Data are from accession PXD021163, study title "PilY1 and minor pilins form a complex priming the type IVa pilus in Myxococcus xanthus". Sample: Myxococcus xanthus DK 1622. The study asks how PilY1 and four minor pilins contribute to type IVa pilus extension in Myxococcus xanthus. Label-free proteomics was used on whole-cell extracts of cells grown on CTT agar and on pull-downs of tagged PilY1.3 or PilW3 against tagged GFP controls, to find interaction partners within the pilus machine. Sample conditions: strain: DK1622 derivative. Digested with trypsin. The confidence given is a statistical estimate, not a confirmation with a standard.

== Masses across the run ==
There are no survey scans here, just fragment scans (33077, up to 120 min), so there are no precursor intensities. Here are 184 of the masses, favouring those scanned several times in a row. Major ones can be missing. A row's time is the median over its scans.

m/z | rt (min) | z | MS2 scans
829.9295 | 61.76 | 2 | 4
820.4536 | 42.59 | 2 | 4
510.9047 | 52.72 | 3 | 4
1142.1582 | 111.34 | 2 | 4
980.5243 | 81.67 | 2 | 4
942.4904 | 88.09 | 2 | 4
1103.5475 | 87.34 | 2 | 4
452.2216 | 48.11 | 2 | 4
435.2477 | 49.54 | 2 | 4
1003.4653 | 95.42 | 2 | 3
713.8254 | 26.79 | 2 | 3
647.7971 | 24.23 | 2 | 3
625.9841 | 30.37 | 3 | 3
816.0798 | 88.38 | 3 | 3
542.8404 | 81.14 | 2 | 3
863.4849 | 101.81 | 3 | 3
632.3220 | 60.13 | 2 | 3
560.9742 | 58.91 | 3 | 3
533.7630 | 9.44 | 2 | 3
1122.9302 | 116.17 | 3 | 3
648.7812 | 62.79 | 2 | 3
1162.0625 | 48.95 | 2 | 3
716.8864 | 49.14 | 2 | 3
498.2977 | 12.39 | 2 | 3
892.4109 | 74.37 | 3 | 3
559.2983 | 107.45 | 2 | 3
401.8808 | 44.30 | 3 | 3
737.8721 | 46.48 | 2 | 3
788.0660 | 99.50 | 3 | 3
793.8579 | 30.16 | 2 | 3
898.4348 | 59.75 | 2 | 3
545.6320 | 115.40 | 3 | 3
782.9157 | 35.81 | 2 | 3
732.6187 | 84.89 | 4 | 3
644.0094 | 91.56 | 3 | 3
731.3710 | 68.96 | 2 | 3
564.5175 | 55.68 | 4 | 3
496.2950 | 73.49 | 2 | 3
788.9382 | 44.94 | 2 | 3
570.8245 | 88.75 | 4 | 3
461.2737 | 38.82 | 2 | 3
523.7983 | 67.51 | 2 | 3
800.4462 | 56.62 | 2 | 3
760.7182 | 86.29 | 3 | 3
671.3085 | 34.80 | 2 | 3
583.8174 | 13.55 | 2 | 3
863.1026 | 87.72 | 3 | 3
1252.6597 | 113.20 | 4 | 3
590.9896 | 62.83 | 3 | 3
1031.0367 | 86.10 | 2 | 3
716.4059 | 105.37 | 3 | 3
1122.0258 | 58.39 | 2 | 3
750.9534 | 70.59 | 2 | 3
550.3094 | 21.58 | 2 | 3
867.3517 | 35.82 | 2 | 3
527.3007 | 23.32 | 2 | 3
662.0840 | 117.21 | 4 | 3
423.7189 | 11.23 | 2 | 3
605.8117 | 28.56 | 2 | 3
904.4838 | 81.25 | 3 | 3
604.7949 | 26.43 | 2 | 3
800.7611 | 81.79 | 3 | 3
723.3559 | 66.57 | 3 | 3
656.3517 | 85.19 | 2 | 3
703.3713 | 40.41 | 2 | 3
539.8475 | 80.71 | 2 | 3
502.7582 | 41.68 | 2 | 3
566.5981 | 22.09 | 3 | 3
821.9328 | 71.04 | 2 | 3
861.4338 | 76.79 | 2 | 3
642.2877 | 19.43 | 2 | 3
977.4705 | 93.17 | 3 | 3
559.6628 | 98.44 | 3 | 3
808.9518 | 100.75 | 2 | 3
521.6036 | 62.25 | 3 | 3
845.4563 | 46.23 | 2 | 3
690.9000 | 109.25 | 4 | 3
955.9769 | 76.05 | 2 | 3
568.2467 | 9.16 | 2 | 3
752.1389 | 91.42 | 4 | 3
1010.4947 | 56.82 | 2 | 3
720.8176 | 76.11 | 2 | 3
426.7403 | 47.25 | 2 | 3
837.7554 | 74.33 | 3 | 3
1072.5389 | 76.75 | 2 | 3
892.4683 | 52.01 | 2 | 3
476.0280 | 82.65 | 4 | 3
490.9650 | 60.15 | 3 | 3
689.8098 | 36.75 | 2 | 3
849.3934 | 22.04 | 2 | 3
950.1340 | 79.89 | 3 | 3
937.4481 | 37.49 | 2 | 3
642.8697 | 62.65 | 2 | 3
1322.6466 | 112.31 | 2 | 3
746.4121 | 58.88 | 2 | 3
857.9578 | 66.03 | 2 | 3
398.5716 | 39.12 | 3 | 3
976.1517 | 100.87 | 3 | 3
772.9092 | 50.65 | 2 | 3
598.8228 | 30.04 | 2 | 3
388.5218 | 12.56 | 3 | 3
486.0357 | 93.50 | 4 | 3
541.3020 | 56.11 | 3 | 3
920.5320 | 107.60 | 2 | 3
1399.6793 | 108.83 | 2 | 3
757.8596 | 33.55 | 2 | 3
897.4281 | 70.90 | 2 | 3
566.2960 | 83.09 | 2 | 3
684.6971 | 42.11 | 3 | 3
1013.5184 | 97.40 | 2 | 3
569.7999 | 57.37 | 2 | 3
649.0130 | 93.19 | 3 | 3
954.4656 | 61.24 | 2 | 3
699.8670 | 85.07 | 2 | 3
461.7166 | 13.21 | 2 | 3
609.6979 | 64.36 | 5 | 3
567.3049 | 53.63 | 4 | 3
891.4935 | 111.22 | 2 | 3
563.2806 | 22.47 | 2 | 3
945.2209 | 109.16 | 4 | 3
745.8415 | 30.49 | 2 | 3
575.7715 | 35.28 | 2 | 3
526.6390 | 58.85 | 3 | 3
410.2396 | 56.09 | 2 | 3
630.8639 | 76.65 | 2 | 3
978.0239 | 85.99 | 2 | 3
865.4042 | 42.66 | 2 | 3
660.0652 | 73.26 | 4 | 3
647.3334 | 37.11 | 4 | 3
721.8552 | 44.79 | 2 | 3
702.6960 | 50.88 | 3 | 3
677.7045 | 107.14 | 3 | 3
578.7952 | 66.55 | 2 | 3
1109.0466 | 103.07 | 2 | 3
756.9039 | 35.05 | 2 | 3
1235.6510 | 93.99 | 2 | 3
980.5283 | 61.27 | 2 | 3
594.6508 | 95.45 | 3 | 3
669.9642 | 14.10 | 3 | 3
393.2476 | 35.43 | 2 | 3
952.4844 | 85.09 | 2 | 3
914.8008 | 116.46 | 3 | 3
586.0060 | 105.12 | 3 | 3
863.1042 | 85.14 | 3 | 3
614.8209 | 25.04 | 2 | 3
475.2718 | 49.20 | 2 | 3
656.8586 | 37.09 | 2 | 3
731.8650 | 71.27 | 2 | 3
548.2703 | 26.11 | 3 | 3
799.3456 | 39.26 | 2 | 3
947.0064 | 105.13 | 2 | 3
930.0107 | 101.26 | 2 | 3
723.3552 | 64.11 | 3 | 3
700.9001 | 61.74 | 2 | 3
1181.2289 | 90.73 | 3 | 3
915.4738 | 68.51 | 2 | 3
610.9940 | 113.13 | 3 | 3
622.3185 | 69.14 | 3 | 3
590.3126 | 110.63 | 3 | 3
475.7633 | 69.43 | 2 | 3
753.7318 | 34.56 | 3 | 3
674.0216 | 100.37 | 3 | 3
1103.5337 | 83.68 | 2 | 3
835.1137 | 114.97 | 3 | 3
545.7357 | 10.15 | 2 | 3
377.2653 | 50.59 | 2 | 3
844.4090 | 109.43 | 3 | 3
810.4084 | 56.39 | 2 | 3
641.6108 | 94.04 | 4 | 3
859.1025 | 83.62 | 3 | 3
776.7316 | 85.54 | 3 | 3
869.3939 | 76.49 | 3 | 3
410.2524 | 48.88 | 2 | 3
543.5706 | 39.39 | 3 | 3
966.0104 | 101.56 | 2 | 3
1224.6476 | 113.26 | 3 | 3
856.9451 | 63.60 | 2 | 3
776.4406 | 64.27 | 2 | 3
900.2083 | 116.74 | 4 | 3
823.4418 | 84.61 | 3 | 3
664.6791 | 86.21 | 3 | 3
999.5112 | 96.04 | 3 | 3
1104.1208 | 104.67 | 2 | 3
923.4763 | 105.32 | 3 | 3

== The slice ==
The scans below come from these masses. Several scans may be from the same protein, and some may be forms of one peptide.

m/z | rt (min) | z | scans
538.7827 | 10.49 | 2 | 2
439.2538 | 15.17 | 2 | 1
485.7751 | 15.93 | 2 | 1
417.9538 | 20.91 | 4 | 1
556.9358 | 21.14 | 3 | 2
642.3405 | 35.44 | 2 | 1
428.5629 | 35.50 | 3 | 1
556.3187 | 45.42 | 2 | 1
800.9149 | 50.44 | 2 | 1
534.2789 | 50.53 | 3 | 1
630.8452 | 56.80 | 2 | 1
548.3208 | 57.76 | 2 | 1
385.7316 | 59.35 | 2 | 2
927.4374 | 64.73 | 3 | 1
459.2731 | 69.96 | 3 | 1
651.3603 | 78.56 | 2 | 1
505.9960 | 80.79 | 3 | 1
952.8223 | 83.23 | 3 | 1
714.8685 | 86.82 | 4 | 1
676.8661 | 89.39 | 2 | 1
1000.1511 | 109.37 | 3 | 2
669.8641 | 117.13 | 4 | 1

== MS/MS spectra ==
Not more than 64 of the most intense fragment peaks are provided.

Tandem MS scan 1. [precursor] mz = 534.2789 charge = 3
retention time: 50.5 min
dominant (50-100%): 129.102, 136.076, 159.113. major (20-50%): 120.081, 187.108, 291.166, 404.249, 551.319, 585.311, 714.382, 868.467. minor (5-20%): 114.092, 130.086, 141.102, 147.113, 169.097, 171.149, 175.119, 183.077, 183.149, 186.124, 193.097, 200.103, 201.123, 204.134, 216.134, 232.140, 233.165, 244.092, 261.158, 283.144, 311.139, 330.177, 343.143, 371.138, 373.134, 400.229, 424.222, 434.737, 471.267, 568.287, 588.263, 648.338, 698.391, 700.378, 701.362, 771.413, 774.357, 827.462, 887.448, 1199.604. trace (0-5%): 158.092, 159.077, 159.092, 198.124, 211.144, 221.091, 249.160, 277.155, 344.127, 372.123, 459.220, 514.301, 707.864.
Candidate: SVSKNEEIYFLSGK
Estimated confidence: confident, 99%
Source protein: Beta-ketothiolase (bktB, Q1D003)
What each peak is: F immonium (120.081), y1-H2O (129.102), y1-NH3 (130.086), Y immonium (136.076), y1 (147.113), a2 (159.113), b2-H2O (169.097), y2-H2O (186.124), b2 (187.108), internal SK-H2O (198.124), internal LS (201.123), y2 (204.134), internal SK (216.134), internal FL-CO (233.165), internal NE (244.092), internal IY-CO (249.160), internal FL (261.158), internal IY (277.155), internal YF-CO (283.144), y3 (291.166), internal YF (311.139), internal SKN (330.177), internal NEE (373.134), y4 (404.249), internal IYF (424.222), internal SKNE (459.220), y5 (551.319), y12 2+ (707.864), y6 (714.382), b7 (774.357), y7 (827.462), b8 (887.448), y10 (1199.604)

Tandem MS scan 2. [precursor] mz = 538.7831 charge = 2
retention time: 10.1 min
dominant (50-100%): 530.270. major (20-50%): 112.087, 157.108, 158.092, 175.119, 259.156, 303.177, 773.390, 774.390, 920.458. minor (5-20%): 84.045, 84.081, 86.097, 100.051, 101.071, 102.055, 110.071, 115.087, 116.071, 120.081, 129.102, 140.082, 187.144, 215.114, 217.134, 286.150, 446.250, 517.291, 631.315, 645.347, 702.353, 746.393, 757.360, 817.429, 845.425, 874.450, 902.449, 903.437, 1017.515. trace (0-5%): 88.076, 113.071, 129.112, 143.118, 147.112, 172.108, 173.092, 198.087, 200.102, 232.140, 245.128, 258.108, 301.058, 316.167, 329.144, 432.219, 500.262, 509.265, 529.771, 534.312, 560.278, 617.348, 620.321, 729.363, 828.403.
Candidate: RFAAAQEAGR
Estimated confidence: confident, 99%
Source protein: Beta-ketothiolase (bktB, Q1D003)
What each peak is: E-H2O immonium (84.045), Q immonium (101.071), E immonium (102.055), R-NH3 immonium (112.087), F immonium (120.081), a1 (129.112), y1-H2O (157.108), y1-NH3 (158.092), internal AQ-CO (172.108), y1 (175.119), internal AQ (200.102), y2-NH3 (215.114), y2 (232.140), internal QE (258.108), y3-NH3 (286.150), y3 (303.177), internal AQE (329.144), y4 (432.219), b4 (446.250), b5-NH3 (500.262), b5 (517.291), parent-NH3 2+ (530.270), y5 (560.278), a6 (617.348), y6 (631.315), b6 (645.347), y7 (702.353), a7 (746.393), b7-NH3 (757.360), y8 (773.390), b7 (774.390), a8 (817.429), b8-NH3 (828.403), b8 (845.425), a9 (874.450), b9 (902.449), y9-NH3 (903.437), y9 (920.458)

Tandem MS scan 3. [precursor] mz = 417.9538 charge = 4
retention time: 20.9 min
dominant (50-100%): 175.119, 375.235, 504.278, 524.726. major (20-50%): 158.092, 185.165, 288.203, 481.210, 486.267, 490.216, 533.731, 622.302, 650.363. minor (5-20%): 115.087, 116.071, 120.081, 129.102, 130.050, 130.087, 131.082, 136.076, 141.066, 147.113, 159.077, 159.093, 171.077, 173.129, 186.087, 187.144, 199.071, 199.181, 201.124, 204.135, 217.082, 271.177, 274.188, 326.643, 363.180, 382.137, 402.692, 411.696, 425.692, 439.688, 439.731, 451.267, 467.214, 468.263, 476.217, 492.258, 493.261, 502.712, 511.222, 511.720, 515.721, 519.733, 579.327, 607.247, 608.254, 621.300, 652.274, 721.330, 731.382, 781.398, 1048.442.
Candidate: DEHNRPETSVESLR
Estimated confidence: confident, 99%
Source protein: Beta-ketothiolase (bktB, Q1D003)
What each peak is: y1-NH3 (158.092), internal SL-CO (173.129), y1 (175.119), internal SL (201.124), a2 (217.082), y2-NH3 (271.177), y2 (288.203), b5 2+ (326.643), y3 (375.235), b3 (382.137), b7 2+ (439.688), b8-H2O 2+ (481.210), y4-H2O (486.267), b8 2+ (490.216), y4 (504.278), b9-H2O 2+ (524.726), b9 2+ (533.731), b5 (652.274), b9-H2O (1048.442)

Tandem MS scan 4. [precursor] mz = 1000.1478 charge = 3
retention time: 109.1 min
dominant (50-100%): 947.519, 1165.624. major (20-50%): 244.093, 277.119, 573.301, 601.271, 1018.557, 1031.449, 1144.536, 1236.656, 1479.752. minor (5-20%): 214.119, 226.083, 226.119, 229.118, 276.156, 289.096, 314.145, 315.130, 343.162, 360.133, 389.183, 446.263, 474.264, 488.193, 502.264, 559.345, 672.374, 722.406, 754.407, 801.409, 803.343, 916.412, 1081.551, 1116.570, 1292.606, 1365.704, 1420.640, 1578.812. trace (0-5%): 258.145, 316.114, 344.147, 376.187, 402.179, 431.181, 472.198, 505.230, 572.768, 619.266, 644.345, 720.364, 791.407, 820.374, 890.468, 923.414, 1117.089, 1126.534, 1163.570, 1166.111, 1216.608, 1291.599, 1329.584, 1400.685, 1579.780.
Candidate: AQC(+57.02)QLSDIDLFEVNEAFAPQYLAVEK
Estimated confidence: fairly confident, 90%
Source protein: Beta-ketothiolase (bktB, Q1D003)
What each peak is: internal VN (214.119), internal NE-H2O (226.083), internal PQ (226.119), internal DI (229.118), internal NE (244.093), y2-H2O (258.145), y2 (276.156), internal FE (277.119), internal QC(+57.02) (289.096), internal NEA (315.130), internal EVN (343.162), internal DID (344.147), b3 (360.133), internal DLF (376.187), internal PQY (389.183), internal C(+57.02)QL (402.179), internal SDID (431.181), y4 (446.263), y8 2+ (474.264), b4 (488.193), internal PQYL (502.264), internal DLFE (505.230), y5 (559.345), internal PQYLA (573.301), b5 (601.271), internal PQYLAV (672.374), y6 (722.406), b7 (803.343), b8 (916.412), y8 (947.519), y9 (1018.557), b9 (1031.449), b10 (1144.536), y10 (1165.624), y11 (1236.656), b11 (1291.599), y12 (1365.704), b12 (1420.640), y13 (1479.752), y14 (1578.812)

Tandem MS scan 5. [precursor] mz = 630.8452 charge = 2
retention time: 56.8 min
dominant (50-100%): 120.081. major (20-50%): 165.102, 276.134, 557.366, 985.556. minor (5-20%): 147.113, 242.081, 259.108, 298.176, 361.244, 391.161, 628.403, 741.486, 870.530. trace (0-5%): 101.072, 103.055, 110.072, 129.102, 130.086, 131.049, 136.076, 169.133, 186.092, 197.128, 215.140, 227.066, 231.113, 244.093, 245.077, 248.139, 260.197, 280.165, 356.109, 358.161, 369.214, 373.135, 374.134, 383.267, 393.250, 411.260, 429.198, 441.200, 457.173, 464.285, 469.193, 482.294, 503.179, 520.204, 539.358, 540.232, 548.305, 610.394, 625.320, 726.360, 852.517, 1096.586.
Candidate: FQDEIAPVTLK
Estimated confidence: confident, 99%
Source protein: Beta-ketothiolase (bktB, Q1D003)
What each peak is: Q immonium (101.072), F immonium (120.081), y1-H2O (129.102), y1-NH3 (130.086), y1 (147.113), internal PV-CO (169.133), internal PV (197.128), internal TL (215.140), internal DE-H2O (227.066), internal QD (244.093), internal DE (245.077), a2 (248.139), b2-NH3 (259.108), y2 (260.197), b2 (276.134), internal PVT-H2O (280.165), internal PVT (298.176), internal DEI (358.161), y3 (361.244), internal APVT (369.214), internal QDE (373.135), b3-NH3 (374.134), b3 (391.161), internal PVTL (411.260), internal DEIA (429.198), b4-NH3 (503.179), b4 (520.204), y5-H2O (539.358), y10-H2O 2+ (548.305), y5 (557.366), y6-H2O (610.394), y6 (628.403), y7 (741.486), y8-H2O (852.517), y8 (870.530), y9 (985.556)

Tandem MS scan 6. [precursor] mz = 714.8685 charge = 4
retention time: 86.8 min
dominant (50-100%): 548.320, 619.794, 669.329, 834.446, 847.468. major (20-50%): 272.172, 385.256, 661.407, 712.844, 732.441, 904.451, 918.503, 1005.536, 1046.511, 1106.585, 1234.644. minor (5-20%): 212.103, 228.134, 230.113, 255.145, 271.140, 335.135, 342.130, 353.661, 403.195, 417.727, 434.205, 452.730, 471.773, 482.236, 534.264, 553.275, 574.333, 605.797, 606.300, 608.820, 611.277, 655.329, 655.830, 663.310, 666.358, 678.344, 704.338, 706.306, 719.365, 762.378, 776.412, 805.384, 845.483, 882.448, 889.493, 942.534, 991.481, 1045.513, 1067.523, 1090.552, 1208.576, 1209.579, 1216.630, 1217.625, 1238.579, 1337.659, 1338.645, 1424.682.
Candidate: VSPEDVQHVVYGNVVQTSADAIYLPR
Estimated confidence: confident, 99%
Source protein: Beta-ketothiolase (bktB, Q1D003)
What each peak is: internal QT-H2O (212.103), internal VQ (228.134), internal QT (230.113), y2-NH3 (255.145), internal GNV (271.140), y2 (272.172), internal YGN (335.135), internal PED (342.130), y3 (385.256), internal VYGN (434.205), y4 (548.320), y11-H2O 2+ (608.820), y5 (661.407), b13 2+ (712.844), y6 (732.441), b14 2+ (762.378), y7 (847.468), y8 (918.503), b9 (991.481), y9 (1005.536), b10 (1090.552), y10 (1106.585), y11-H2O (1216.630), y11-NH3 (1217.625), y11 (1234.644), b13 (1424.682)

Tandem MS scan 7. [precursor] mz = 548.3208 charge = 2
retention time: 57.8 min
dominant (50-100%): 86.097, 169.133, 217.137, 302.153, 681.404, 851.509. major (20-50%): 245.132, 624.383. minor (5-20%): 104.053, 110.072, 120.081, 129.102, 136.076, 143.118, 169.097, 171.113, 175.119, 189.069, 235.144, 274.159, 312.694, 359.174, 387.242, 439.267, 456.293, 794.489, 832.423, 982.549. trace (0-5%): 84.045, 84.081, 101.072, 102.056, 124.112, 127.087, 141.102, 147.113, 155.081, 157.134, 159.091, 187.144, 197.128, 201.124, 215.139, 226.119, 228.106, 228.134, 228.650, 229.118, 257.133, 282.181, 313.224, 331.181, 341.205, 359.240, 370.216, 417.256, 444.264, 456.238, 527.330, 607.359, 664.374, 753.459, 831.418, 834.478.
Candidate: IMGIGPAPAIR
Estimated confidence: confident, 99%
Source protein: Beta-ketothiolase (bktB, Q1D003)
What each peak is: L/I immonium (86.097), M immonium (104.053), internal GP-CO (127.087), internal PA-CO (141.102), internal GI-CO (143.118), internal GP (155.081), internal PA (169.097), internal GI (171.113), y1 (175.119), internal MG (189.069), a2 (217.137), internal GPA (226.119), internal GIG (228.134), b2 (245.132), a3 (274.159), internal PAI (282.181), b3 (302.153), y6 2+ (312.694), y7 2+ (341.205), internal MGIG (359.174), y3 (359.240), y4-NH3 (439.267), y4 (456.293), y5 (527.330), y6-NH3 (607.359), y6 (624.383), y7-NH3 (664.374), y7 (681.404), y8 (794.489), y9-NH3 (834.478), y9 (851.509), y10 (982.549)

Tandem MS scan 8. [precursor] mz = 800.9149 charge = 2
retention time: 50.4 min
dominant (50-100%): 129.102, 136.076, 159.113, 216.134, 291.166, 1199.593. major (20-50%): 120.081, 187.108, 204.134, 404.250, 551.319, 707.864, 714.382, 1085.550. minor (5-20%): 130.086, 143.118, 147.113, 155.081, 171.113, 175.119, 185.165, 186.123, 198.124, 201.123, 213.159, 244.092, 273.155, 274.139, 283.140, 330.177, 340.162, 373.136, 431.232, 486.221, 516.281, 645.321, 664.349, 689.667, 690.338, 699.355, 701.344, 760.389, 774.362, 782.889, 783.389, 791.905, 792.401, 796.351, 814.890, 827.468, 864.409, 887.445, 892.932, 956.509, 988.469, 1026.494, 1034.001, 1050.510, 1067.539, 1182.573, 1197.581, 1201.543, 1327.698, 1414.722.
Same neutral mass as scan 1, at another charge and at about the same time. The peaks in common include scan 1's y2, y3, y4, y5, y6, y7, y10 and y12 2+.
Candidate: SVSKNEEIYFLSGK
Estimated confidence: confident, 99%
Source protein: Beta-ketothiolase (bktB, Q1D003)
What each peak is: F immonium (120.081), y1-H2O (129.102), y1-NH3 (130.086), Y immonium (136.076), y1 (147.113), a2 (159.113), y2-H2O (186.123), b2 (187.108), internal SK-H2O (198.124), internal LS (201.123), y2 (204.134), internal SK (216.134), internal NE (244.092), y3-H2O (273.155), b3 (274.139), y3 (291.166), internal SKN (330.177), internal NEE (373.136), y4 (404.250), internal NEEI (486.221), b5 (516.281), y5 (551.319), b6 (645.321), y11 2+ (664.349), b12 2+ (699.355), y12 2+ (707.864), y6 (714.382), b7 (774.362), parent-H2O 2+ (791.905), parent-NH3 2+ (792.401), y7 (827.468), b8 (887.445), y8 (956.509), b9 (1050.510), y9-H2O (1067.539), y9 (1085.550), y10-NH3 (1182.573), b10 (1197.581), y10 (1199.593), y11 (1327.698), y12 (1414.722)

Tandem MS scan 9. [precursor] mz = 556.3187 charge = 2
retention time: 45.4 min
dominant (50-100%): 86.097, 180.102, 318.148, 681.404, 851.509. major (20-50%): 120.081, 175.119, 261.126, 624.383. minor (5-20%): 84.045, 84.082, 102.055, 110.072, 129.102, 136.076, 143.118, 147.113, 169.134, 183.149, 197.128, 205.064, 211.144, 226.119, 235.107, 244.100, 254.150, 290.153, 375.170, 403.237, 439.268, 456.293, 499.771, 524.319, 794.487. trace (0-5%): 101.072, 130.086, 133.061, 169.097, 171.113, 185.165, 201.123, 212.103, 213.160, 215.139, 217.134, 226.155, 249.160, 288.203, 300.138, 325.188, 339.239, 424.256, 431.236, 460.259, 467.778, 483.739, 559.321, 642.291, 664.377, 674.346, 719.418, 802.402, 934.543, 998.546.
Relative to scan 7, this peptide measures about 16.00 Da heavier. Shared peaks include scan 7's y1, y4, y6, y7, y8 and y9. Moved by the same mass: that scan's b2 to 261.126, b3 to 318.148, y10 to 998.546.
Candidate: IM(+15.99)GIGPAPAIR
Estimated confidence: confident, 99%
Source protein: Beta-ketothiolase (bktB, Q1D003)
What each peak is: L/I immonium (86.097), internal GI-CO (143.118), internal PA (169.097), internal GI (171.113), y1 (175.119), b2-CH4SO (197.128), internal M(+15.99)G (205.064), internal GPA (226.119), b3-CH4SO (254.150), b2 (261.126), y2 (288.203), a3 (290.153), b3-H2O (300.138), b3 (318.148), internal GIGP (325.188), internal M(+15.99)GIG (375.170), a4 (403.237), b5-CH4SO (424.256), b4 (431.236), y4-NH3 (439.268), y4 (456.293), y10-CH4SO 2+ (467.778), y10 2+ (499.771), parent-CH4SO 2+ (524.319), y6 (624.383), y7-NH3 (664.377), y7 (681.404), y8 (794.487), y9 (851.509), y10-CH4SO (934.543), y10 (998.546)

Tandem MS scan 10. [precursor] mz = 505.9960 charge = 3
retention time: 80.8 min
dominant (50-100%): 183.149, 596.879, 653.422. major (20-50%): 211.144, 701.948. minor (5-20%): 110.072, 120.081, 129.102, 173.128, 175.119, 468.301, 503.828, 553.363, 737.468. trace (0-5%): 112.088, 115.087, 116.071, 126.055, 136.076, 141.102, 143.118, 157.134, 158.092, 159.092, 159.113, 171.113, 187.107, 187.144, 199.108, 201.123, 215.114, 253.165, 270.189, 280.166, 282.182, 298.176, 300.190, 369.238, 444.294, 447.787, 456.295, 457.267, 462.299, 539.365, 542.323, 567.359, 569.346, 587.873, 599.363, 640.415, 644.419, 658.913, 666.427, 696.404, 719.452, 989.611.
Candidate: LPLSVLRPPVLVGR
Estimated confidence: confident, 99%
Source protein: Transcriptional regulator, AfsR/DnrI/RedD family (MXAN_7321, Q1CVY9)
What each peak is: R-NH3 immonium (112.088), y1-NH3 (158.092), internal SV-CO (159.113), internal LS-CO (173.128), y1 (175.119), a2 (183.149), internal SV (187.107), internal LS (201.123), b2 (211.144), y2-NH3 (215.114), internal PLS-H2O (280.166), internal LSV-H2O (282.182), internal PLS (298.176), internal LSV (300.190), y7 2+ (369.238), y4 (444.294), internal SVLR (456.295), y13 3+ (468.301), y9 2+ (503.828), y10 2+ (553.363), y11-H2O 2+ (587.873), y11 2+ (596.879), y6 (640.415), y12-H2O 2+ (644.419), y12 2+ (653.422), internal PLSVLR (666.427), y13 2+ (701.948), y7 (737.468)

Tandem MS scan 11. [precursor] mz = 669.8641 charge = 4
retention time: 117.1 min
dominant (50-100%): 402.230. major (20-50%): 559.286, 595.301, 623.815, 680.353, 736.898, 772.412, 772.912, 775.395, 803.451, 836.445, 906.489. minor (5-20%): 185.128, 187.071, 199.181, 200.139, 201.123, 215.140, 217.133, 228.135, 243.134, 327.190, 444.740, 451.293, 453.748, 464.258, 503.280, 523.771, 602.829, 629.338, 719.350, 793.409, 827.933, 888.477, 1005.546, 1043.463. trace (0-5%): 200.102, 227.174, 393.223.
Candidate: ALAHAMPTLVQALIEAGADPFIRDR
Estimated confidence: confident, 99%
Source protein: Ankyrin repeat protein (MXAN_2162, Q1DAD8)
What each peak is: b2 (185.128), internal AD (187.071), internal LI-CO (199.181), internal QA (200.102), internal VQ-CO (200.139), internal TL (215.140), internal LI (227.174), internal VQ (228.135), internal IE (243.134), b4 (393.223), y6 2+ (402.230), b9-H2O 2+ (444.740), b9 2+ (453.748), b5 (464.258), b10 2+ (503.280), y9 2+ (523.771), y10 2+ (559.286), b6 (595.301), b12 2+ (602.829), y11 2+ (623.815), internal PFIRD (629.338), y12 2+ (680.353), y13 2+ (736.898), y14 2+ (772.412), y14 2+ isotope (772.912), b8-H2O (775.395), b8 (793.409), y6 (803.451), y15-NH3 2+ (827.933), y15 2+ (836.445), b9-H2O (888.477), b9 (906.489), b10 (1005.546)

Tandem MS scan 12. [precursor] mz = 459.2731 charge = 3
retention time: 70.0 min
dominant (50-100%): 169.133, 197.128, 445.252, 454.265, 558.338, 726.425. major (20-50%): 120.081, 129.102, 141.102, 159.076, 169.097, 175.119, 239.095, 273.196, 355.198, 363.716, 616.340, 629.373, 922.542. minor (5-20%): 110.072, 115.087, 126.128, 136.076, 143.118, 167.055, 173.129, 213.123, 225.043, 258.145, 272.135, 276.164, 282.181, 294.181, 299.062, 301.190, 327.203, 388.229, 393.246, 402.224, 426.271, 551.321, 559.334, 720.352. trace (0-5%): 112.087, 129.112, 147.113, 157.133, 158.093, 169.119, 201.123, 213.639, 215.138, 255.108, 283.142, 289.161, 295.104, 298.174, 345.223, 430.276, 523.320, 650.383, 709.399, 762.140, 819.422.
Candidate: TGVPVPVPALGVNR
Estimated confidence: confident, 99%
Source protein: Beta-ketothiolase (bktB, Q1D003)
What each peak is: R-NH3 immonium (112.087), R immonium (129.112), internal PA-CO (141.102), y1-NH3 (158.093), b2 (159.076), internal PA (169.097), internal VP-CO (169.133), y1 (175.119), internal VP (197.128), b3 (258.145), y2-NH3 (272.135), internal PAL (282.181), y2 (289.161), internal PVP (294.181), a4 (327.203), b4 (355.198), y7 2+ (363.716), y3 (388.229), a5 (426.271), y4 (445.252), b5 (454.265), a6 (523.320), b6 (551.321), y5 (558.338), y6 (629.373), b7 (650.383), y7-NH3 (709.399), y7 (726.425), y9 (922.542)

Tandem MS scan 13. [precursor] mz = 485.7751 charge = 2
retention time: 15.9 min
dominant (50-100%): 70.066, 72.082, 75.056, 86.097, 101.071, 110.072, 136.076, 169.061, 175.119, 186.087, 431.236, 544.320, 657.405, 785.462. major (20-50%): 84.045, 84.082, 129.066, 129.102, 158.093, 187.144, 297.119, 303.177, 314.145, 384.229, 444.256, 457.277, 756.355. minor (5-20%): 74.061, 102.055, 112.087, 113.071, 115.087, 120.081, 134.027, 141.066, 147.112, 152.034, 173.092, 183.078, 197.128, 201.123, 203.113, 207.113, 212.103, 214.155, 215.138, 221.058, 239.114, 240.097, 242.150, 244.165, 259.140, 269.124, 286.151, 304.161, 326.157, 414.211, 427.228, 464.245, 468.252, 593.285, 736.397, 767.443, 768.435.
Candidate: GQQLIQQR
Estimated confidence: confident, 99%
Source protein: Transcriptional regulator, AfsR/DnrI/RedD family (MXAN_7321, Q1CVY9)
What each peak is: Q-NH3 immonium (84.045), L/I immonium (86.097), Q immonium (101.071), R-NH3 immonium (112.087), a2 (158.093), b2-NH3 (169.061), y1 (175.119), b2 (186.087), internal QL-CO (214.155), internal QL (242.150), a3 (286.151), b3-NH3 (297.119), y2 (303.177), b3 (314.145), y3-NH3 (414.211), b4 (427.228), y3 (431.236), y4 (544.320), y5 (657.405), y6-NH3 (768.435), y6 (785.462)

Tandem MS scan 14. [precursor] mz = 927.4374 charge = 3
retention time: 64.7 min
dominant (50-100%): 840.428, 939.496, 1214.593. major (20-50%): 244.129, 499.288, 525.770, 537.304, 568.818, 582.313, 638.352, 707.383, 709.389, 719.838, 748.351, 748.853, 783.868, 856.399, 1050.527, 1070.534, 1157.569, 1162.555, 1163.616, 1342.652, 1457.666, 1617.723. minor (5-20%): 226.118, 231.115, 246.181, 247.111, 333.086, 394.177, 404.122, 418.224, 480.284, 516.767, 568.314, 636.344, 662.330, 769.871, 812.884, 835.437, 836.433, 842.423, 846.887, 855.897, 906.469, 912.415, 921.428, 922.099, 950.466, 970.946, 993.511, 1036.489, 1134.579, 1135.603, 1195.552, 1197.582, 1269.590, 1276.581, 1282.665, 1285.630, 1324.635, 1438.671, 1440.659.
Candidate: KDGVVHAGAASGIC(+57.02)DGAGSMVMATGSFVK
Estimated confidence: fairly confident, 90%
Source protein: Beta-ketothiolase (bktB, Q1D003)
What each peak is: b2-H2O (226.118), internal MV (231.115), b2 (244.129), y2 (246.181), internal C(+57.02)DG (333.086), internal C(+57.02)DGA (404.122), b9 2+ (418.224), y4 (480.284), b5 (499.288), b12-H2O 2+ (516.767), b12 2+ (525.770), y5 (537.304), b13 2+ (582.313), b6 (636.344), y6 (638.352), b14 2+ (662.330), b7 (707.383), y7 (709.389), b15 2+ (719.838), b16 2+ (748.351), b16 2+ isotope (748.853), b17 2+ (783.868), b9 (835.437), y8 (840.428), b19-H2O 2+ (846.887), b19 2+ (855.897), b19 2+ isotope (856.399), b10 (906.469), b20-H2O 2+ (912.415), b20 2+ (921.428), y9 (939.496), b21 2+ (970.946), b11 (993.511), b12 (1050.527), y10 (1070.534), y11 (1157.569), b13 (1163.616), y12 (1214.593), y13 (1285.630), y14-H2O (1324.635), y14 (1342.652), b15 (1438.671), y15-NH3 (1440.659), y15 (1457.666), y16 (1617.723)

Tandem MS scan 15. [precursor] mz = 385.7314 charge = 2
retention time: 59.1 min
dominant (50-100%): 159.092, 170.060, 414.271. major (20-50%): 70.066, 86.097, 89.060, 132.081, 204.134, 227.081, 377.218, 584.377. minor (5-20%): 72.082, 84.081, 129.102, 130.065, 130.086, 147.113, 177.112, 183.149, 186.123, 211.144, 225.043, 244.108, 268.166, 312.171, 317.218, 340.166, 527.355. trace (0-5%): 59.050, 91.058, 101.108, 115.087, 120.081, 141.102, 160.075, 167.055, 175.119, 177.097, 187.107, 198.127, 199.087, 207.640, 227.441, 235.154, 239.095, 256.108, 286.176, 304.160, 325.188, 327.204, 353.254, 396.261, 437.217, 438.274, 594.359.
Candidate: WGLPLGK
Estimated confidence: confident, 99%
Source protein: Beta-ketothiolase (bktB, Q1D003)
What each peak is: P immonium (70.066), K-NH3 immonium (84.081), L/I immonium (86.097), K immonium (101.108), y1-H2O (129.102), y1-NH3 (130.086), y1 (147.113), W immonium (159.092), internal LP-CO (183.149), y2-H2O (186.123), y2-NH3 (187.107), y2 (204.134), y4 2+ (207.640), internal LP (211.144), b2 (244.108), internal GLP (268.166), y3 (317.218), parent-NH3 2+ (377.218), y4-H2O (396.261), y4 (414.271), y5 (527.355), y6 (584.377)

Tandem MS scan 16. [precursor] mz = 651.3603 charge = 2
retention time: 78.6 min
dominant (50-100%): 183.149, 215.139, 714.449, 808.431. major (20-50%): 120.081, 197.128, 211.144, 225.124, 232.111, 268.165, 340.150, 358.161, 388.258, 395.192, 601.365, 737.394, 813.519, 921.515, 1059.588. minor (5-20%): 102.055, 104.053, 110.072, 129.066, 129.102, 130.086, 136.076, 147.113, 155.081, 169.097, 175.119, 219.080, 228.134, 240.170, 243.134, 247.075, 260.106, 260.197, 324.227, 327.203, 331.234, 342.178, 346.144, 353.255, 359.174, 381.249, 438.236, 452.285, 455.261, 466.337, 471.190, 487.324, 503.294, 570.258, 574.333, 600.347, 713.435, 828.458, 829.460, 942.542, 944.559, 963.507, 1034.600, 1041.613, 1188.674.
Candidate: EIDMVLNVGALK
Estimated confidence: confident, 99%
Source protein: Deoxyribose-phosphate aldolase (deoC, Q1D0G6)
What each peak is: a1 (102.055), M immonium (104.053), internal GA (129.066), y1-H2O (129.102), y1-NH3 (130.086), y1 (147.113), a2 (215.139), internal DM-CO (219.080), b2-H2O (225.124), internal LN (228.134), b2 (243.134), internal DM (247.075), y2 (260.197), internal VLN (327.203), y3 (331.234), b3-H2O (340.150), internal NVGA (342.178), internal DMV (346.144), b3 (358.161), y4 (388.258), b4-H2O (471.190), y5 (487.324), b5-H2O (570.258), y6 (601.365), y7 (714.449), y8 (813.519), y9 (944.559), y10 (1059.588)
Likely also present: IGPILAYALNTR (2+), giving y1 (175.119), b3 (268.165), b4 (381.249), y4 (503.294), y5 (574.333), y6 (737.394), y7 (808.431), y8 (921.515), y9 (1034.600), y11 (1188.674)

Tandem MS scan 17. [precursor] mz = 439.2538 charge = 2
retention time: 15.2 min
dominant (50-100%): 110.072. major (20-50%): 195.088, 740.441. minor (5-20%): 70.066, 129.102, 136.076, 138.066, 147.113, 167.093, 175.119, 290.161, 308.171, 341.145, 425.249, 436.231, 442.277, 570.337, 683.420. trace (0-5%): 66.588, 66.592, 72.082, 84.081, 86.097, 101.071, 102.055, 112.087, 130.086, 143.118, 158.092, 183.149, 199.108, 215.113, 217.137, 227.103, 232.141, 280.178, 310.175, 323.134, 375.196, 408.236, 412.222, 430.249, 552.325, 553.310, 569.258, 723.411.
Candidate: HGLQPIGR
Estimated confidence: confident, 99%
Source protein: Beta-ketothiolase (bktB, Q1D003)
What each peak is: P immonium (70.066), L/I immonium (86.097), Q immonium (101.071), H immonium (110.072), R-NH3 immonium (112.087), y1-NH3 (158.092), a2 (167.093), y1 (175.119), b2 (195.088), y2-NH3 (215.113), y2 (232.141), a3 (280.178), b3-H2O (290.161), b3 (308.171), a4 (408.236), y4-NH3 (425.249), parent-H2O 2+ (430.249), b4 (436.231), y4 (442.277), y5-NH3 (553.310), y5 (570.337), y6 (683.420), y7-NH3 (723.411), y7 (740.441)

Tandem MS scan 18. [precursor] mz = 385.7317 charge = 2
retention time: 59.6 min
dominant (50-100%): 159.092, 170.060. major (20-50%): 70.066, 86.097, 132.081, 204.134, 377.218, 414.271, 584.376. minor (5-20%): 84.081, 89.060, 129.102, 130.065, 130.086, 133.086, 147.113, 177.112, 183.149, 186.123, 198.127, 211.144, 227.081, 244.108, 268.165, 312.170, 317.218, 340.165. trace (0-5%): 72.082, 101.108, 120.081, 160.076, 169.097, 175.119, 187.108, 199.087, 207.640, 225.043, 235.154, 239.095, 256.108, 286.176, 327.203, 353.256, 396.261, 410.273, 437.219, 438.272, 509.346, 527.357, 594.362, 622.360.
Same precursor as scan 15. Shared peaks include that scan's b2, y1, y2, y3, y4, y4 2+, y5 and y6.
Candidate: WGLPLGK
Estimated confidence: confident, 99%
Source protein: Beta-ketothiolase (bktB, Q1D003)
What each peak is: P immonium (70.066), K-NH3 immonium (84.081), L/I immonium (86.097), K immonium (101.108), y1-H2O (129.102), y1-NH3 (130.086), y1 (147.113), W immonium (159.092), internal LP-CO (183.149), y2-H2O (186.123), y2-NH3 (187.108), y2 (204.134), y4 2+ (207.640), internal LP (211.144), b2 (244.108), internal GLP (268.165), y3 (317.218), parent-NH3 2+ (377.218), y4-H2O (396.261), y4 (414.271), y5 (527.357), y6 (584.376)

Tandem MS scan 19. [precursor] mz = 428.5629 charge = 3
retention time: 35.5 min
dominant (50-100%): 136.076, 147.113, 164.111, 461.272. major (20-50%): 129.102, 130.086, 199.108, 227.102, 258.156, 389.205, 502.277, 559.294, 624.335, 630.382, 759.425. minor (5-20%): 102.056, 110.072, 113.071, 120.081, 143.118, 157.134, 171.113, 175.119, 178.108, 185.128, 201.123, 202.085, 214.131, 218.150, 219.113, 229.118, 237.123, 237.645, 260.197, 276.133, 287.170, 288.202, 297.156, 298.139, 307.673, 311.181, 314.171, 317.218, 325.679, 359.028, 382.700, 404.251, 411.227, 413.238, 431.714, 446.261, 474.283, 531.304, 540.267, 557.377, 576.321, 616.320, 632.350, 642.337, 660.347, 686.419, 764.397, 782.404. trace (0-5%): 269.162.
Candidate: RTPFGTYGGSLK
Estimated confidence: confident, 99%
Source protein: Beta-ketothiolase (bktB, Q1D003)
What each peak is: F immonium (120.081), y1-H2O (129.102), y1-NH3 (130.086), Y immonium (136.076), y1 (147.113), internal TP-CO (171.113), b3 2+ (178.108), internal TP (199.108), internal SL (201.123), b2 (258.156), y2 (260.197), y8-H2O 2+ (382.700), y4 (404.251), b8-H2O 2+ (431.714), y5 (461.272), a4 (474.283), b4 (502.277), a5 (531.304), b5 (559.294), y6 (624.335), a6 (632.350), b6-H2O (642.337), b6 (660.347), y8-H2O (764.397), y8 (782.404)

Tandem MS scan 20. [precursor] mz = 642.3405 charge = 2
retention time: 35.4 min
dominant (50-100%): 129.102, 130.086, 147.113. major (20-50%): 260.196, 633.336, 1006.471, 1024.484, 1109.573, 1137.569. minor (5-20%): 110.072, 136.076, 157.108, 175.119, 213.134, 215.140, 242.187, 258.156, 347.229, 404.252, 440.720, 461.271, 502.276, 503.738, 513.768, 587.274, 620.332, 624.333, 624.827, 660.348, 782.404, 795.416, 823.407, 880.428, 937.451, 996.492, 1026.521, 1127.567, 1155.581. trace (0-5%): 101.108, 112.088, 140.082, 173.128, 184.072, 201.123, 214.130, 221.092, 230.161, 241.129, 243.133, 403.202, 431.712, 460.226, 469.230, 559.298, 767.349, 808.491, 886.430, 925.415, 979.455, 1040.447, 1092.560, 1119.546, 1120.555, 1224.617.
The same neutral mass as scan 19, at another charge and at about the same time. The peaks in common include that scan's b5, b6, y1, y2, y4, y5, y6 and y8.
Candidate: RTPFGTYGGSLK
Estimated confidence: confident, 99%
Source protein: Beta-ketothiolase (bktB, Q1D003)
What each peak is: K immonium (101.108), R-NH3 immonium (112.088), y1-H2O (129.102), y1-NH3 (130.086), Y immonium (136.076), y1 (147.113), internal SL-CO (173.128), internal SL (201.123), internal YG (221.092), a2 (230.161), b2-NH3 (241.129), y2-H2O (242.187), b2 (258.156), y2 (260.196), y3 (347.229), b7-H2O 2+ (403.202), y4 (404.252), b8-H2O 2+ (431.712), b8 2+ (440.720), b9-H2O 2+ (460.226), y5 (461.271), b9 2+ (469.230), b4 (502.276), b10-H2O 2+ (503.738), y10 2+ (513.768), b5 (559.298), y6 (624.333), parent-H2O 2+ (633.336), b6 (660.348), y8 (782.404), a7 (795.416), b7 (823.407), b8 (880.428), b9 (937.451), a10 (996.492), b10-H2O (1006.471), b10 (1024.484), y10 (1026.521), a11 (1109.573), y11 (1127.567), b11 (1137.569)

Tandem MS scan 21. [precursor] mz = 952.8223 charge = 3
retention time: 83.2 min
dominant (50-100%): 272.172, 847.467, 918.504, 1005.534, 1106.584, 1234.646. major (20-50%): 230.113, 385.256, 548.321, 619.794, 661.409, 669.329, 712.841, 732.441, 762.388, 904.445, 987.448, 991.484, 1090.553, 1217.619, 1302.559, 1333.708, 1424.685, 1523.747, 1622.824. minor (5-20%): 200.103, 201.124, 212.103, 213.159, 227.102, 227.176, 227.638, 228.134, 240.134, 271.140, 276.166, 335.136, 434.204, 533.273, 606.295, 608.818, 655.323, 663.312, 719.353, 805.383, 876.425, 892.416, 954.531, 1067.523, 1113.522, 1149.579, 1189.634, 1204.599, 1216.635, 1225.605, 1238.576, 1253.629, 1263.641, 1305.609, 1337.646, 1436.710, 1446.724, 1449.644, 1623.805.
Same neutral mass as scan 6, in a different charge state, but 4 min earlier. Recurring here: that scan's y4, y5, y6, y7, y8, y9, y10 and y11.
Candidate: VSPEDVQHVVYGNVVQTSADAIYLPR
Estimated confidence: confident, 99%
Source protein: Beta-ketothiolase (bktB, Q1D003)
What each peak is: internal QT-H2O (212.103), internal PE (227.102), internal VQ (228.134), internal QT (230.113), internal GNV (271.140), y2 (272.172), internal YGN (335.136), y3 (385.256), internal VYGN (434.204), y4 (548.321), y11-H2O 2+ (608.818), y5 (661.409), b13 2+ (712.841), y6 (732.441), b14 2+ (762.388), y7 (847.467), b8 (892.416), y8 (918.504), b9 (991.484), y9 (1005.534), b10 (1090.553), y10 (1106.584), y11-H2O (1216.635), y11-NH3 (1217.619), y11 (1234.646), b11 (1253.629), y12 (1333.708), b13 (1424.685), b14 (1523.747), b15 (1622.824)

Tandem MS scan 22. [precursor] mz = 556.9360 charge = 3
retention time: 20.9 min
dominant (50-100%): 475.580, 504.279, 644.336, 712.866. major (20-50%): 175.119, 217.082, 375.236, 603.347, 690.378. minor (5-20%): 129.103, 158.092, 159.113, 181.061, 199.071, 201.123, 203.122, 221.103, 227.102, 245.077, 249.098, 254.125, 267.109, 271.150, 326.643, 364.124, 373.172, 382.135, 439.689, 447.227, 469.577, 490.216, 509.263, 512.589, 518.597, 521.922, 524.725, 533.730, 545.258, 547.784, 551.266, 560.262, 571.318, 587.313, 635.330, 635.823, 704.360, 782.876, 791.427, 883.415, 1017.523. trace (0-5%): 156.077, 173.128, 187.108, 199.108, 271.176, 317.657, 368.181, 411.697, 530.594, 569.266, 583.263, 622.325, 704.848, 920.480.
Same neutral mass as scan 3, in a different charge state and at about the same time. Shared peaks include scan 3's b3, b5 2+, b7 2+, b8 2+, b9 2+, y1, y3 and y4.
Candidate: DEHNRPETSVESLR
Estimated confidence: confident, 99%
Source protein: Beta-ketothiolase (bktB, Q1D003)
What each peak is: y1-NH3 (158.092), internal SV-CO (159.113), internal SL-CO (173.128), y1 (175.119), internal SV (187.108), internal PE-CO (199.108), internal SL (201.123), a2 (217.082), internal PE (227.102), b2 (245.077), internal EH-H2O (249.098), internal EH (267.109), internal NR (271.150), y2-NH3 (271.176), b5 2+ (326.643), b3-H2O (364.124), y3 (375.236), b3 (382.135), b7 2+ (439.689), y12 3+ (475.580), b8 2+ (490.216), y4 (504.279), y9 2+ (509.263), y13 3+ (518.597), b9-H2O 2+ (524.725), b9 2+ (533.730), parent-NH3 3+ (551.266), b10 2+ (583.263), y10 2+ (587.313), y5 (603.347), y11-H2O 2+ (635.330), y11-NH3 2+ (635.823), y11 2+ (644.336), y6 (690.378), y12-NH3 2+ (704.360), y12 2+ (712.866), y7 (791.427), y8 (920.480), y9 (1017.523)

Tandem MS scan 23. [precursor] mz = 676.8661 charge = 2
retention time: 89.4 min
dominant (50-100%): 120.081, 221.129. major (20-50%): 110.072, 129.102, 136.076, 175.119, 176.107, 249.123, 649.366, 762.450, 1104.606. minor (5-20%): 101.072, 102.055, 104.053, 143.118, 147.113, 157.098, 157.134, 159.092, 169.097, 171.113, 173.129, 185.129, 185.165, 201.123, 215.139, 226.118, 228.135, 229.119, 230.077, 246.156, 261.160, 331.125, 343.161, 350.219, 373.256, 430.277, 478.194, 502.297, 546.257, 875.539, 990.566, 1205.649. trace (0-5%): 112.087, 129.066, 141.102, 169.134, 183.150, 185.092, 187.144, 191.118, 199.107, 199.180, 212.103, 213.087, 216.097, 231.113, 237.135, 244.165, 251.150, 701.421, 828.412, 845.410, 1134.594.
Candidate: FTNDLLFEVVR
Estimated confidence: confident, 99%
Source protein: Transcriptional regulator, AfsR/DnrI/RedD family (MXAN_7321, Q1CVY9)
What each peak is: E immonium (102.055), R-NH3 immonium (112.087), F immonium (120.081), y1 (175.119), internal DL-CO (201.123), internal TN (216.097), a2 (221.129), internal DL (229.119), internal ND (230.077), b2-H2O (231.113), b2 (249.123), internal LF (261.160), internal TND (331.125), internal NDL (343.161), y3 (373.256), b4 (478.194), y4 (502.297), y5 (649.366), y6 (762.450), y7 (875.539), y8 (990.566), y9 (1104.606), y10 (1205.649)

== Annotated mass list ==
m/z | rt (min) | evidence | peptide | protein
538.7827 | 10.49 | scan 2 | RFAAAQEAGR | bktB
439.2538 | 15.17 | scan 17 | HGLQPIGR | bktB
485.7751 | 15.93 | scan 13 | GQQLIQQR | Transcriptional regulator, AfsR/DnrI/RedD family (Q1CVY9)
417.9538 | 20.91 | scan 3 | DEHNRPETSVESLR | bktB
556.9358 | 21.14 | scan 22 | DEHNRPETSVESLR | bktB
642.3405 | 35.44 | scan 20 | RTPFGTYGGSLK | bktB
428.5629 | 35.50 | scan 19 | RTPFGTYGGSLK | bktB
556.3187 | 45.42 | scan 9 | IM(+15.99)GIGPAPAIR | bktB
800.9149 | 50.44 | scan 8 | SVSKNEEIYFLSGK | bktB
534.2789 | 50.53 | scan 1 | SVSKNEEIYFLSGK | bktB
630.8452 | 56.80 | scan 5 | FQDEIAPVTLK | bktB
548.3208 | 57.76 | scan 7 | IMGIGPAPAIR | bktB
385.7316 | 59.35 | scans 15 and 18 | WGLPLGK | bktB
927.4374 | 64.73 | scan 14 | KDGVVHAGAASGIC(+57.02)DGAGSMVMATGSFVK | bktB
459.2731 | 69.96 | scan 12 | TGVPVPVPALGVNR | bktB
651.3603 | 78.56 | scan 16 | EIDMVLNVGALK | deoC
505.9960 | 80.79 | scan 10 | LPLSVLRPPVLVGR | Transcriptional regulator, AfsR/DnrI/RedD family (Q1CVY9)
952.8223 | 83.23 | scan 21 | VSPEDVQHVVYGNVVQTSADAIYLPR | bktB
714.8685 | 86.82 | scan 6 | VSPEDVQHVVYGNVVQTSADAIYLPR | bktB
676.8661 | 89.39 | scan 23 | FTNDLLFEVVR | Transcriptional regulator, AfsR/DnrI/RedD family (Q1CVY9)
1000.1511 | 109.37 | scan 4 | AQC(+57.02)QLSDIDLFEVNEAFAPQYLAVEK | bktB
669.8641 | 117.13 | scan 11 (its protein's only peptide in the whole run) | ALAHAMPTLVQALIEAGADPFIRDR | Ankyrin repeat protein (Q1DAD8) (rests on one peptide)

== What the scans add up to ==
- Scans 1, 2, 3, 4, 5, 6, 7, 8, 9, 12, 14, 15, 17, 18, 19, 20, 21 and 22: 12 peptides of Beta-ketothiolase (bktB, Q1D003). These scans cover residues 3-28, 49-74, 80-93, 137-143, 191-211, 222-235, 243-271, 273-280, 293-303 and 309-334 of its 398 residues.
- Scans 10, 13 and 23: 3 peptides of Transcriptional regulator, AfsR/DnrI/RedD family (MXAN_7321, Q1CVY9). These scans cover residues 252-265, 522-529 and 585-595 of its 690 residues.